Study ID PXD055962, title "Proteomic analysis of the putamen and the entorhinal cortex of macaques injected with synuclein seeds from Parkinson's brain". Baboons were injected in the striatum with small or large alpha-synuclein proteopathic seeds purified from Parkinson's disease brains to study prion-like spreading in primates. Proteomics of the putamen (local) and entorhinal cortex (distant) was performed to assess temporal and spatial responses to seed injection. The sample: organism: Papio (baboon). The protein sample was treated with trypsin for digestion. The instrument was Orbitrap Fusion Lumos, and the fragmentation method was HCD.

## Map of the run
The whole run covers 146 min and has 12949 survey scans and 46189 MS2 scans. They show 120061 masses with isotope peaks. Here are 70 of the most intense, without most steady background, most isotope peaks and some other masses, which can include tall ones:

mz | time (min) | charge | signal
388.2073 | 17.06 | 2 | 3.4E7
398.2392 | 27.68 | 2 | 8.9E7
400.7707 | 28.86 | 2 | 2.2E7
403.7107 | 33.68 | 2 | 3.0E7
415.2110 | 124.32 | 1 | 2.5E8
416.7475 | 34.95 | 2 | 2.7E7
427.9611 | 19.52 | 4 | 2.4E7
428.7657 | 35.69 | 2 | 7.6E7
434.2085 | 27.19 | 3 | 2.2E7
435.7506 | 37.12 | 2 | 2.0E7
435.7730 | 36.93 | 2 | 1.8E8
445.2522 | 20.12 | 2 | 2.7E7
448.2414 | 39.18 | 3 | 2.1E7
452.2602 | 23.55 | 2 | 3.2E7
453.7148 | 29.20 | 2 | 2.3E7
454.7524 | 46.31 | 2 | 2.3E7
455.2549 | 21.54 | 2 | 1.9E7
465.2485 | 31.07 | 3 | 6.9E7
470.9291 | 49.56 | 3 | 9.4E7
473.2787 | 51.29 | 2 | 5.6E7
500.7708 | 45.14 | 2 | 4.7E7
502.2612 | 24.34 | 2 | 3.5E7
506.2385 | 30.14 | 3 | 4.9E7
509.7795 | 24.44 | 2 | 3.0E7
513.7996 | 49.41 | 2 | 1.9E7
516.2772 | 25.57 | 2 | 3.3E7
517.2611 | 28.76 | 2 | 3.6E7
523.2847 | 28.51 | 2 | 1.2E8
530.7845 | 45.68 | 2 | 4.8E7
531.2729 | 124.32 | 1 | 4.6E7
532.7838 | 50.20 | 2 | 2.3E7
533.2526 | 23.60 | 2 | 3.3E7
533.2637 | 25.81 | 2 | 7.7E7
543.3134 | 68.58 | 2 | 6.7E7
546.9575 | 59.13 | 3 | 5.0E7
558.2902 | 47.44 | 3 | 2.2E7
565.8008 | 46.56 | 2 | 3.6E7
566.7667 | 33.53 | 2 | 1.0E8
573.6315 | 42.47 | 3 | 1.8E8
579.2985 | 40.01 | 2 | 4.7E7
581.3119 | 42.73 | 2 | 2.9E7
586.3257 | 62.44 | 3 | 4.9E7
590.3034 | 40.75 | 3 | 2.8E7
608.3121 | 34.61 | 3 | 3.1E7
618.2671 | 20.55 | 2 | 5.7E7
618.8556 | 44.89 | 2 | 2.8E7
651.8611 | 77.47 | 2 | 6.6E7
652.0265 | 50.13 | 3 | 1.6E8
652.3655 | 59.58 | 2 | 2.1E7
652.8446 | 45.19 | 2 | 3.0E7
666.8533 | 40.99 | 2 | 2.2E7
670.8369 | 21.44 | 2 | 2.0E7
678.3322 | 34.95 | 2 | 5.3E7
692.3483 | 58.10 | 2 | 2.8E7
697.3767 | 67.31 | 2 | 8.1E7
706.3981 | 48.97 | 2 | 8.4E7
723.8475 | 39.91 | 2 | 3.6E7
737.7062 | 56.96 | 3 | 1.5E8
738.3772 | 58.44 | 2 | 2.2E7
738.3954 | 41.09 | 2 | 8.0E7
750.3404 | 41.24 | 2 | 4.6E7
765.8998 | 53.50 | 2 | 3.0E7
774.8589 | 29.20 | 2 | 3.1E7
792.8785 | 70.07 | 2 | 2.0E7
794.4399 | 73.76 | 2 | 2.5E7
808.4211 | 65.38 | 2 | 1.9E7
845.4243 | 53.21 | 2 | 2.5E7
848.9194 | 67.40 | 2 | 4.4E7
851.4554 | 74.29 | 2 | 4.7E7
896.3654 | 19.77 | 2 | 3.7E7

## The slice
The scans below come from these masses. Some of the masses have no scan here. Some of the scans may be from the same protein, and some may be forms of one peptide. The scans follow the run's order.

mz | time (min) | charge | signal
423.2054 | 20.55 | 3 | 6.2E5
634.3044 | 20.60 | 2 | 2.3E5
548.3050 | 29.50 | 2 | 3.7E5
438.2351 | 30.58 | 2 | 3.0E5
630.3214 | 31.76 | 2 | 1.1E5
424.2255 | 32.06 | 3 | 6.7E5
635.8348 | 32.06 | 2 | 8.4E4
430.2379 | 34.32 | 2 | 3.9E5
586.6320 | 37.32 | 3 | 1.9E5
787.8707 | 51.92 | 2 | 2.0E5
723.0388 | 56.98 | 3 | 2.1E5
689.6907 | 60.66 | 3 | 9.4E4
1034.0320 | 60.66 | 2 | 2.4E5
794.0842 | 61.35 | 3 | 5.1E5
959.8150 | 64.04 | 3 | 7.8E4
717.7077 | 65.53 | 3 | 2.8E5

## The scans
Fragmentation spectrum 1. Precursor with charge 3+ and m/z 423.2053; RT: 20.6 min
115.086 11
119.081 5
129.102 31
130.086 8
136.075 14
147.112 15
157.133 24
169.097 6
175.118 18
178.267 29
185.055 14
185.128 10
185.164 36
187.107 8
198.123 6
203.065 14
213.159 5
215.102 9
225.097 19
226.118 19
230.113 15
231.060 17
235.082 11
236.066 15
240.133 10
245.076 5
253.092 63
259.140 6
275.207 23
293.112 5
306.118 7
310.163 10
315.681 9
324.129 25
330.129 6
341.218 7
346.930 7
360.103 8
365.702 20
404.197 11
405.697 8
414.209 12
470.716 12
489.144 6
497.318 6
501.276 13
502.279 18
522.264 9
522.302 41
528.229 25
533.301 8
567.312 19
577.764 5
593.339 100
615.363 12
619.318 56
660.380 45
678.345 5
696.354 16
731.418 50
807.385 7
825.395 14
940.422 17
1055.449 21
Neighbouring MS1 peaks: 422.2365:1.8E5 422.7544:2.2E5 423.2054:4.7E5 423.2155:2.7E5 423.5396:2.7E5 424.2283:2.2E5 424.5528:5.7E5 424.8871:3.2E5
Likeliest peptide: IVDDEEYEKK
Est. probability: 99%
Protein: Solute carrier family 8 member A2 (SLC8A2, A0A0A0MXD4, Papio anubis)
Interpreted peaks:
185.16 a2
129.10 y1-H2O
528.23 y8++
275.21 y2
1055.45 y8
567.31 y4
940.42 y7
696.35 y5
147.11 y1
136.08 Y immonium
825.40 y6
470.72 y7++
404.20 y6-H2O++
360.10 DDE internal
130.09 y1-NH3
807.39 y6-H2O
489.14 DDEE internal
330.13 VDD internal
577.76 y9++
213.16 b2
678.35 y5-H2O
Likely also present: LAYRPPK/2 at m/z 422.75, with b2 185.13, y3 341.22, y4 497.32, y5 660.38, y6 731.42

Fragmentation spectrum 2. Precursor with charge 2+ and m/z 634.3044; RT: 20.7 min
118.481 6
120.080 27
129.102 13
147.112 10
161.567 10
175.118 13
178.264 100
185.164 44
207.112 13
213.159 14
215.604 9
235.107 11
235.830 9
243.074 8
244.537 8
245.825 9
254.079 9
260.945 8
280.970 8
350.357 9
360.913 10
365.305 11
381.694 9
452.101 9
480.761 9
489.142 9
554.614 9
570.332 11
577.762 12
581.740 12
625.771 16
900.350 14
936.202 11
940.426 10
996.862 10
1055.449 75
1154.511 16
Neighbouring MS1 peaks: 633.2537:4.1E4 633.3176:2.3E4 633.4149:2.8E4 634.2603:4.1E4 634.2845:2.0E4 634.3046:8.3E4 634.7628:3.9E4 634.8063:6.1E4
Same neutral mass as scan 1, at another charge and at about the same time. Shared peaks include that scan's b2, y1, y7, y8 and y9++.
Likeliest peptide: IVDDEEYEKK
Est. probability: 90%
Protein: Solute carrier family 8 member A2 (SLC8A2, A0A0A0MXD4, Papio anubis)
Interpreted peaks:
1055.45 y8
185.16 a2
1154.51 y9
213.16 b2
129.10 y1-H2O
577.76 y9++
147.11 y1
940.43 y7
489.14 DDEE internal

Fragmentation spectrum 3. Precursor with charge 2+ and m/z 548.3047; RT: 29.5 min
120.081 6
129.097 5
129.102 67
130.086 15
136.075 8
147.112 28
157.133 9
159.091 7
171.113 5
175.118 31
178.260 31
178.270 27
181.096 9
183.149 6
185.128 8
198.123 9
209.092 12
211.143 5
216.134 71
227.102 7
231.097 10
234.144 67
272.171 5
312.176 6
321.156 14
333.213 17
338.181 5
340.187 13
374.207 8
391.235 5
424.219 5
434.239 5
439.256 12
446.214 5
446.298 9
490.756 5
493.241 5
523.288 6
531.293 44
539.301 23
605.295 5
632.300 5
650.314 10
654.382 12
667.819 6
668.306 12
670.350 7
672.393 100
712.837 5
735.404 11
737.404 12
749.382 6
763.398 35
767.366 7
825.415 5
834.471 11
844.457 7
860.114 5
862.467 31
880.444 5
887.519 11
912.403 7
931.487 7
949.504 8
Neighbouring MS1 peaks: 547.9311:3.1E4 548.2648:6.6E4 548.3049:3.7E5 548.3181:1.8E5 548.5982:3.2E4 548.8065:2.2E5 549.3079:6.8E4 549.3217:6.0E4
Likeliest peptide: [Gln->pyro-Glu]-QPSKPEIVSK
Est. probability: 99%
Protein: CD166 antigen (ALCAM, A0A2I3MN63, Papio anubis)
Interpreted peaks:
672.39 y6
216.13 y2-H2O
129.10 y1-H2O
234.14 y2
763.40 b7
862.47 b8
147.11 y1
539.30 parent-H2O++
333.21 y3
130.09 y1-NH3
340.19 PEI internal
209.09 b2
654.38 y6-H2O
439.26 PEIV internal
887.52 y8
735.40 a7
834.47 a8
650.31 b6
446.30 y4
181.10 a2
949.50 b9
227.10 PE internal
931.49 b9-H2O
844.46 b8-H2O
424.22 b4
632.30 b6-H2O

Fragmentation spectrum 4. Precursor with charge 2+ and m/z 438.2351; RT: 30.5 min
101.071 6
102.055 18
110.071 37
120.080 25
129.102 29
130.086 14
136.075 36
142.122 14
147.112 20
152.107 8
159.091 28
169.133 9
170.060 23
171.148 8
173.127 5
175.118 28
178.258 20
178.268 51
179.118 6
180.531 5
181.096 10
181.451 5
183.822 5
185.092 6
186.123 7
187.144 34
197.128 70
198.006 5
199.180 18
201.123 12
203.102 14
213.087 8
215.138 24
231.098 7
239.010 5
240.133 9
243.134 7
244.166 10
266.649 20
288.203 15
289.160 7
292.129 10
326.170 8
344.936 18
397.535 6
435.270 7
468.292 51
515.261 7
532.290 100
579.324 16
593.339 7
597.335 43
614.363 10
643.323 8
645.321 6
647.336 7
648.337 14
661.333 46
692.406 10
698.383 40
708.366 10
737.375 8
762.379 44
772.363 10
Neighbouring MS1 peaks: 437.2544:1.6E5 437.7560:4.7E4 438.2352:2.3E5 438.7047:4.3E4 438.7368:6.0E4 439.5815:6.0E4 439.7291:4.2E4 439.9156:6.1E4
Likeliest peptide: LTEPM[Oxidation]IR
Est. probability: 98%
Protein: NADH-ubiquinone oxidoreductase 75 kDa subunit, mitochondrial (NDUFS1, A0A2I3LY04, Papio anubis)
Interpreted peaks:
532.29 y4
197.13 b2-H2O
468.29 y4-CH4SO
661.33 y5
762.38 y6
597.34 y5-CH4SO
698.38 y6-CH4SO
187.14 a2
175.12 y1
215.14 b2
266.65 y4++
102.06 E immonium
288.20 y2
643.32 y5-H2O
326.17 b3-H2O
515.26 y4-NH3

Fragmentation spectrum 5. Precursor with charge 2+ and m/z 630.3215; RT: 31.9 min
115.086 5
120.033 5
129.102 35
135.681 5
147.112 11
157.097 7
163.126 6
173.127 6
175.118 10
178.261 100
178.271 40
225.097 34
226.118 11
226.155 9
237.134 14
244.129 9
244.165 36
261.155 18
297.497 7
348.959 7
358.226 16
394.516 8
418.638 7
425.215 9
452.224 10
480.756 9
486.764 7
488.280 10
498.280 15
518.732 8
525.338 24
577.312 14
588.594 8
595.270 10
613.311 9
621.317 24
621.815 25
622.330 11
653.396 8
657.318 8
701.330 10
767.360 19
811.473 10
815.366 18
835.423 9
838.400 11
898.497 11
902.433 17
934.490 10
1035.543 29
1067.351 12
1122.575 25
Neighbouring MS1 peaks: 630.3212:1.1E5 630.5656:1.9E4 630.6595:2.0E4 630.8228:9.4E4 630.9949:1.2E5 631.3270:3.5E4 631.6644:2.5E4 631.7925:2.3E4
Likeliest peptide: HSTVFENLANK
Est. probability: 99%
Protein: Serotransferrin (TF, A0A8I5MY54, Papio anubis)
Interpreted peaks:
129.10 y1-H2O
225.10 b2
1035.54 y9
1122.58 y10
621.82 parent-H2O++ isotope
621.32 parent-H2O++
815.37 b7
261.16 y2
147.11 y1
701.33 b6
934.49 y8
425.22 b4
835.42 y7
244.13 y2-NH3

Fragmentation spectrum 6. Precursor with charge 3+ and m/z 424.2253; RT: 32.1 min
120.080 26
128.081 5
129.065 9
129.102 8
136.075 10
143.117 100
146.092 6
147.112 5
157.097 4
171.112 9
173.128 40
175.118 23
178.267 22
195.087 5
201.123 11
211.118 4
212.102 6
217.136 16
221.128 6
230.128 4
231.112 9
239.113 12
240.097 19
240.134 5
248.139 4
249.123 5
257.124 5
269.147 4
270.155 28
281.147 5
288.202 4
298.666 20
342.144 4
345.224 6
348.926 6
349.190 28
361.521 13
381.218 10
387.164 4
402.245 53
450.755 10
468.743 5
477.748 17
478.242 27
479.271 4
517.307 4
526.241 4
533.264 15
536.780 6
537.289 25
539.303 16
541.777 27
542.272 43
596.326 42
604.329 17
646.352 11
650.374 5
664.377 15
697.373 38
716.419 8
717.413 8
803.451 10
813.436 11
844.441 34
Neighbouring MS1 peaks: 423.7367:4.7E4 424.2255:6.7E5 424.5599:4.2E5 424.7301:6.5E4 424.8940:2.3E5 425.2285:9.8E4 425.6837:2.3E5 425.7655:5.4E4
Likeliest peptide: GLQQFTGHGGLR
Est. probability: 99%
Protein: NADH dehydrogenase [ubiquinone] 1 alpha subcomplex subunit 12 (NDUFA12, A0A096N2Y0, Papio anubis)
Interpreted peaks:
143.12 a2
402.25 y4
542.27 y10-NH3++
596.33 y6
697.37 y7
844.44 y8
270.16 y5++
349.19 y7++
541.78 y10-H2O++
478.24 y9-NH3++
120.08 F immonium
175.12 y1
298.67 y6++
477.75 y9-H2O++
539.30 y5
231.11 FT-H2O internal
171.11 b2
221.13 FT-CO internal
345.22 y3
257.12 QQ internal
195.09 GH internal
249.12 FT internal
288.20 y2

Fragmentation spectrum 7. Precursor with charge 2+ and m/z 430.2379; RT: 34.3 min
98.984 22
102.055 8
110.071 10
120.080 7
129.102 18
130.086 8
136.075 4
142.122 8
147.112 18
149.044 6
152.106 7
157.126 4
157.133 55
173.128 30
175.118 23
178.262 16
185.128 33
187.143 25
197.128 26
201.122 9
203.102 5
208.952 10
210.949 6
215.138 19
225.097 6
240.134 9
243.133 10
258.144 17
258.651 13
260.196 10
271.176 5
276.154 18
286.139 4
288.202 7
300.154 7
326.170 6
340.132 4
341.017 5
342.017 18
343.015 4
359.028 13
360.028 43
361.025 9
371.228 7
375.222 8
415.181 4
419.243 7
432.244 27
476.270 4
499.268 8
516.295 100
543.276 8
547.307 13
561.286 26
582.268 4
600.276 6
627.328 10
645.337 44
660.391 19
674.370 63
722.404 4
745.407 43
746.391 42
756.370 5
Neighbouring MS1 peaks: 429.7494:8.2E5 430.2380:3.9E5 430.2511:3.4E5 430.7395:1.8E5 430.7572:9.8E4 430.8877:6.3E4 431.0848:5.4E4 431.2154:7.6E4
Compared with scan 4, the neutral mass is about 15.99 Da lighter. The peaks in common include that scan's b2, y1 and y2. Shifted by that mass, divided by the ion's charge: scan 4's y4 to 516.30, y4++ to 258.65, y5 to 645.34, y6 to 746.39.
Likeliest peptide: LTEPMIR
Est. probability: 99%
Protein: NADH-ubiquinone oxidoreductase 75 kDa subunit, mitochondrial (NDUFS1, A0A2I3LY04, Papio anubis)
Interpreted peaks:
516.30 y4
645.34 y5
746.39 y6
197.13 b2-H2O
187.14 a2
175.12 y1
215.14 b2
258.65 y4++
627.33 y5-H2O
102.06 E immonium
499.27 y4-NH3
419.24 y3
288.20 y2
326.17 b3-H2O
271.18 y2-NH3
Likely also present: LALEGVEK/2 at m/z 429.75, with y1 147.11, b2 185.13, y2 276.15, y3 375.22, y4 432.24, y5 561.29, y6 674.37, y7 745.41

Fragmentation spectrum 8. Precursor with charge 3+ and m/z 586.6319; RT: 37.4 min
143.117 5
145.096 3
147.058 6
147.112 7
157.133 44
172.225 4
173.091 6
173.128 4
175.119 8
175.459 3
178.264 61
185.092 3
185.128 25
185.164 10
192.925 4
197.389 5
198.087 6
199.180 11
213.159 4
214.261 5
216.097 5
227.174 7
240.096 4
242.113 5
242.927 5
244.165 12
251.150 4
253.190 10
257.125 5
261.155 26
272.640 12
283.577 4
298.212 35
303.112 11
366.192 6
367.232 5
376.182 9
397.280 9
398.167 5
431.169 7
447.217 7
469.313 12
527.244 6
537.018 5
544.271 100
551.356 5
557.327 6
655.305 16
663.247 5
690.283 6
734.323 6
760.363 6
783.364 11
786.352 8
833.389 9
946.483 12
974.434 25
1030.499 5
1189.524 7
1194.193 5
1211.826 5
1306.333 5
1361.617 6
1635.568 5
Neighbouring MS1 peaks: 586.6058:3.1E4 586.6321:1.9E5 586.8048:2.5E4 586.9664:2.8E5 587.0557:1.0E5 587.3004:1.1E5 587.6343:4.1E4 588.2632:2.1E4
Likeliest peptide: ALLVTASQC[Propionamide]QQPADNK
Est. probability: 75%
Protein: Adenylyl cyclase-associated protein (A0A096N1K2, Papio anubis), if the peptide is right
Interpreted peaks:
544.27 y5
157.13 a2
298.21 b3
261.16 y2
974.43 y8
185.13 b2
655.31 y6-NH3
272.64 y5++
783.36 y7-NH3
303.11 QC[Propionamide] internal
199.18 LL-CO internal
185.16 LV-CO internal
397.28 b4
376.18 y3
147.11 y1
227.17 LL internal
1189.52 y10
431.17 QC[Propionamide]Q internal
447.22 y4
527.24 y5-NH3
1361.62 y12
173.09 TA internal
198.09 SQ-H2O internal
551.36 b6-H2O
398.17 PADN internal
216.10 SQ internal
257.13 QQ internal
213.16 LV internal
145.10 TA-CO internal

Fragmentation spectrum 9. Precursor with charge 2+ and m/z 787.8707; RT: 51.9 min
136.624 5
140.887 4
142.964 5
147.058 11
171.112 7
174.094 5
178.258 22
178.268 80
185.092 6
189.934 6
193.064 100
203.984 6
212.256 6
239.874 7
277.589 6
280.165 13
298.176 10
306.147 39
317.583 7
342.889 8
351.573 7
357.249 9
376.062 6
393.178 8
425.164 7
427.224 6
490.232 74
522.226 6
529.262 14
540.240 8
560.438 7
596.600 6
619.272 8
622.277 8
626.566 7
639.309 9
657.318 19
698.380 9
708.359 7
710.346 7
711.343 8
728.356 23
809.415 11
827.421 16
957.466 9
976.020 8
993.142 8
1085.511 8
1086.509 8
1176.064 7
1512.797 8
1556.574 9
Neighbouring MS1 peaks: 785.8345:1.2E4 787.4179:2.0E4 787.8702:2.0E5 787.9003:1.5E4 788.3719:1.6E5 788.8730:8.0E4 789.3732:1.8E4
Likeliest peptide: AVTEGAQAVEEPSIC[Propionamide]
Est. probability: 90%
Protein: NADH-ubiquinone oxidoreductase 75 kDa subunit, mitochondrial (NDUFS1, A0A2I3LY04, Papio anubis)
Interpreted peaks:
193.06 y1
490.23 y4
306.15 y2
728.36 b8
657.32 b7
827.42 b9
529.26 b6
280.17 PSI-H2O internal
809.42 b9-H2O
298.18 PSI internal
639.31 b7-H2O
393.18 y3
1086.51 b11 isotope
619.27 y5
1085.51 b11
710.35 b8-H2O
171.11 b2
185.09 PS internal

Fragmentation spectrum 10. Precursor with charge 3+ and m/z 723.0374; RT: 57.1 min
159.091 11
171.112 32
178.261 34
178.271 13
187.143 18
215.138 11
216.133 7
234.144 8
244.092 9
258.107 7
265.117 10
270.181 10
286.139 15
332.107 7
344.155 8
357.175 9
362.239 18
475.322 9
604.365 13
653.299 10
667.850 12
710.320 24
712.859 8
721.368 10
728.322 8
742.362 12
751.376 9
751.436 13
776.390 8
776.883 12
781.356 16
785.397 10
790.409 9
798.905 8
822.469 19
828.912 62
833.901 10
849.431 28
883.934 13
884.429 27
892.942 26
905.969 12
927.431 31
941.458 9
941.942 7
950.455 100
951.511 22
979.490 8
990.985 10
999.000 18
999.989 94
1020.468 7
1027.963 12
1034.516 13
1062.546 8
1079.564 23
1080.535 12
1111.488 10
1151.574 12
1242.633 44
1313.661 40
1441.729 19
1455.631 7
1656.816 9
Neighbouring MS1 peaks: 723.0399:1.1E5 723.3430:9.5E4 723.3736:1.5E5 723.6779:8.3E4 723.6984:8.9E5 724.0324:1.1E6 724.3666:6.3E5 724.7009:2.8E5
Likeliest peptide: VADALTLAVGHVDDM[Oxidation]PQALSK
Est. probability: 99%
Protein: Hemoglobin subunit alpha (HBA, P63111, Papio anubis) (or a close relative)
Interpreted peaks:
171.11 b2
849.43 y16++
999.00 y19++
286.14 b3
1034.52 y20++
905.97 y17++
742.36 y14++
790.41 y7
357.18 b4
234.14 y2
798.91 y15++
1020.47 y9
216.13 y2-H2O
Likely also present: GIVDQSQQAYQEAFEISKK/3 at m/z 723.70, with b3 270.18, y3 362.24, y4 475.32, y5 604.37, y6 751.44, y7 822.47, y8 951.51, y9 1079.56, y10 1242.63, y11 1313.66, y12 1441.73, y14 1656.82

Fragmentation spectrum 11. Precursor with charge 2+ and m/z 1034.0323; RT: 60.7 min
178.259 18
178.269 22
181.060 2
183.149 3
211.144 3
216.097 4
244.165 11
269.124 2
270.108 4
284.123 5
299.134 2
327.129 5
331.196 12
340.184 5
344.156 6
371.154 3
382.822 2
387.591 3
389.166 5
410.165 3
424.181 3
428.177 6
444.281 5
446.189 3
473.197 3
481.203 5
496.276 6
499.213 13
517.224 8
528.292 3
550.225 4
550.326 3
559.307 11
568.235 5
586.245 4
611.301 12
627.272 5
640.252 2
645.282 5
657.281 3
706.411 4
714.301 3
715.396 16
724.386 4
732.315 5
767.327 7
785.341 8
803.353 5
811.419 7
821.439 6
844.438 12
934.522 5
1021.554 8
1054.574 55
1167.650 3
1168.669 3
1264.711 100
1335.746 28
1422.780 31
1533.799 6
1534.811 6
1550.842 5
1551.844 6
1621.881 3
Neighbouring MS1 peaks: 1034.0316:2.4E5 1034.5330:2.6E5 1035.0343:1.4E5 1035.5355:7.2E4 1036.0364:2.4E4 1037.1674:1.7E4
Likeliest peptide: ATESGAQSAPLPIEGVDISPK
Est. probability: 99%
Protein: peptidylprolyl isomerase (FKBP4, A0A096MZS2, Papio anubis)
Interpreted peaks:
1264.71 y12
1054.57 y10
1422.78 y14
1335.75 y13
715.40 y7
499.21 b6-H2O
611.30 PIEGVD internal
331.20 y3
844.44 y8
559.31 y5
244.17 y2
517.22 b6
785.34 b9-H2O
344.16 SGAQ internal
496.28 PIEGV internal
1534.81 y15-NH3 isotope
1551.84 y15 isotope
428.18 b5-H2O
1533.80 y15-NH3
732.32 b8
444.28 y4
1550.84 y15
340.18 PIE internal
803.35 b9
627.27 b7-H2O
389.17 b4
284.12 b3-H2O
645.28 b7
216.10 QS internal
211.14 PL internal
371.15 b4-H2O
1167.65 y11
1621.88 y16
183.15 PL-CO internal
714.30 b8-H2O
446.19 b5

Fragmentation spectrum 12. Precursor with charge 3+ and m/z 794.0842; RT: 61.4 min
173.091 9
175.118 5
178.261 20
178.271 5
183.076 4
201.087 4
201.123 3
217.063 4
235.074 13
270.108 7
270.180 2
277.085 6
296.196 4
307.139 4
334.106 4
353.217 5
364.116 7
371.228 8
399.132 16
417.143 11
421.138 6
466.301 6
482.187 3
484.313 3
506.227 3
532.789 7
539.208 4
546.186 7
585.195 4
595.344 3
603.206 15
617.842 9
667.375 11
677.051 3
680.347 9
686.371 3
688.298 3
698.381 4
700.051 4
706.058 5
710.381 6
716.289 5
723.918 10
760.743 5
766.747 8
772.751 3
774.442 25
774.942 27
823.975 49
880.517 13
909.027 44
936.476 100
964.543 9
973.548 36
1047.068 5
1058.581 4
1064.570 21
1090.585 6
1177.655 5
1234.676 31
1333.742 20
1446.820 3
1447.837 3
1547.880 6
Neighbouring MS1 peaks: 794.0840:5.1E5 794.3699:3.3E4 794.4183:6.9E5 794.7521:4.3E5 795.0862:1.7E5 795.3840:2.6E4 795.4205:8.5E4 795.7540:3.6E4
Likeliest peptide: EASM[Oxidation]EGIVTIVGLKPETTYAVR
Est. probability: 99%
Protein: Neural cell adhesion molecule 1 (NCAM1, A0A2I3NI70, Papio anubis)
Interpreted peaks:
936.48 y8
823.98 y15++
909.03 y17++
973.55 y18++
1234.68 y11
774.94 y14++ isotope
774.44 y14++
1064.57 y9
1333.74 y12
603.21 b6-H2O
235.07 SM[Oxidation] internal
880.52 y16++
667.38 y12++
417.14 b4-H2O
723.92 y13++
173.09 a2
964.54 y18-H2O++
617.84 y11++
371.23 GIVT internal
546.19 b5-H2O
364.12 SM[Oxidation]E internal
270.11 b3-H2O
532.79 y9++
1090.59 y20++
277.09 M[Oxidation]E internal
710.38 y6
1547.88 y14
421.14 SM[Oxidation]EG internal
716.29 b7-H2O
1177.66 y10
175.12 y1
1047.07 y19++
217.06 SM[Oxidation]-H2O internal
201.09 b2
183.08 b2-H2O
698.38 y19+++
1058.58 y20-CH4SO++
334.11 M[Oxidation]EG internal
772.75 parent-CH4SO+++
1446.82 y13
201.12 VT internal
270.18 GIV internal

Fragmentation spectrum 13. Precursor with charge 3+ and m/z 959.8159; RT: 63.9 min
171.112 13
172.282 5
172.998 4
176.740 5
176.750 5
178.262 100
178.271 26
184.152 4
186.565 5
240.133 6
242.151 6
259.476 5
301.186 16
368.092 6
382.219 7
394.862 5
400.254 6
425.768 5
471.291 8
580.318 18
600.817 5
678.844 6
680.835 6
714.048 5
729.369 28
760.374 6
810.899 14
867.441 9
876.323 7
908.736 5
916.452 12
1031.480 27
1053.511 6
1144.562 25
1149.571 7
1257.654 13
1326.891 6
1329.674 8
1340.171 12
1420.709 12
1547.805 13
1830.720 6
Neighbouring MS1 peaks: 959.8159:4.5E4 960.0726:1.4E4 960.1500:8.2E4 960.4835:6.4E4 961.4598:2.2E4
Likeliest peptide: TPPQRPPPQGC[Carbamidomethyl]LQYILDC[Carbamidomethyl]N[Deamidated]GIAVGPK
Est. probability: 85%
Protein: Synapsin-2 (SYN2, A0A8I5NE99, Papio anubis)
Interpreted peaks:
729.37 b13++
1031.48 y10
1144.56 y11
580.32 b5
301.19 y3
810.90 b14++
171.11 a2
1257.65 y12
916.45 y9
1420.71 y13
1340.17 y24++
867.44 b15++
471.29 y5
1329.67 b12
382.22 PQR internal
1149.57 y21++
400.25 y4
242.15 LQ internal

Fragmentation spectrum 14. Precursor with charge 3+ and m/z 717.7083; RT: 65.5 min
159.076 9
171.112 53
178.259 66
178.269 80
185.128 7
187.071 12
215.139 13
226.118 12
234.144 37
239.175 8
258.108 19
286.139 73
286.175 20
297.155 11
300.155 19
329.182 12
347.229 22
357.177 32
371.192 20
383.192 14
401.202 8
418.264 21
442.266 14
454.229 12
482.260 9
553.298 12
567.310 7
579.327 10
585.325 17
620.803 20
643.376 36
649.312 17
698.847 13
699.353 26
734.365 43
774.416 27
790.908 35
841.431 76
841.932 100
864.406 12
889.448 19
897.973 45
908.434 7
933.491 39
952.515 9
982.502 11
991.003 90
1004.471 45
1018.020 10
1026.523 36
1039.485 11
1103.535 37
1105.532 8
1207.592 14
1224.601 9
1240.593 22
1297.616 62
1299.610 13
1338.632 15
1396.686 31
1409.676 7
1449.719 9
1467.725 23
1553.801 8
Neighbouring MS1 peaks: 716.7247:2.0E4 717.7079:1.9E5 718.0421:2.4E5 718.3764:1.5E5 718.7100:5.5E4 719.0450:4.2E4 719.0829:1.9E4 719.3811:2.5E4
Relative to scan 10, the neutral mass is about 15.99 Da lighter. Recurring here: scan 10's b2, b3, b4 and y2. Moved by the same mass, divided by the ion's charge: scan 10's y7 to 774.42, y9 to 1004.47, y14++ to 734.37, y15++ to 790.91, y16++ to 841.43.
Likeliest peptide: VADALTLAVGHVDDMPQALSK
Est. probability: 99%
Protein: Hemoglobin subunit alpha (HBA, P63111, Papio anubis) (or a close relative)
Interpreted peaks:
841.93 y16++ isotope
991.00 y19++
841.43 y16++
286.14 b3
1297.62 y12
171.11 b2
1004.47 y9
897.97 y17++
734.37 y14++
933.49 y18++
234.14 y2
1103.54 y10
1026.52 y20++
643.38 y6
790.91 y15++
357.18 b4
1396.69 y13
774.42 y7
1467.73 y14
1240.59 y11
347.23 y3
418.26 y4
620.80 y11++
371.19 ADAL internal
286.18 ALT internal
889.45 y8
258.11 ADA internal
300.16 DAL internal
649.31 y12++
698.85 y13++
215.14 LT internal
329.18 a4
226.12 PQ internal
553.30 b6-H2O
187.07 AD internal
297.16 PQA internal
159.08 AD-CO internal
1449.72 y14-H2O
401.20 DALT internal
185.13 AL internal

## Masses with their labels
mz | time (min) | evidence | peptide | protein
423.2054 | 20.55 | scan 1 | IVDDEEYEKK | SLC8A2
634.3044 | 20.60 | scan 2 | IVDDEEYEKK | SLC8A2
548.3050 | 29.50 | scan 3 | [Gln->pyro-Glu]-QPSKPEIVSK | ALCAM
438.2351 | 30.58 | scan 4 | LTEPM[Oxidation]IR | NDUFS1
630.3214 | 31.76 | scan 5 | HSTVFENLANK | Serotransferrin (A0A8I5MY54)
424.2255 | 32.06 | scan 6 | GLQQFTGHGGLR | NDUFA12
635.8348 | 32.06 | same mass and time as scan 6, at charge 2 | GLQQFTGHGGLR | NDUFA12
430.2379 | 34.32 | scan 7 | LTEPMIR | NDUFS1
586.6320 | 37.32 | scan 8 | ALLVTASQC[Propionamide]QQPADNK (uncertain) | Adenylyl cyclase-associated protein (A0A096N1K2), if the peptide is right
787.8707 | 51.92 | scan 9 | AVTEGAQAVEEPSIC[Propionamide] | NDUFS1
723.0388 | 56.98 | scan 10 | VADALTLAVGHVDDM[Oxidation]PQALSK | HBA (or a close relative)
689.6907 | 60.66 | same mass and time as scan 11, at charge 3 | ATESGAQSAPLPIEGVDISPK | FKBP4
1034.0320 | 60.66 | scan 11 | ATESGAQSAPLPIEGVDISPK | FKBP4
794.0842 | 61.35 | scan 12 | EASM[Oxidation]EGIVTIVGLKPETTYAVR | NCAM1
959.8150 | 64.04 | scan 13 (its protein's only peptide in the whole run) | TPPQRPPPQGC[Carbamidomethyl]LQYILDC[Carbamidomethyl]N[Deamidated]GIAVGPK | SYN2 (rests on one peptide)
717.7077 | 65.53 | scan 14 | VADALTLAVGHVDDMPQALSK | HBA (or a close relative)

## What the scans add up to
- Scans 4, 7 and 9: 2 peptides of NADH-ubiquinone oxidoreductase 75 kDa subunit, mitochondrial (NDUFS1, A0A2I3LY04, Papio anubis). These scans cover residues 316-322 and 727-741 of its 741 residues.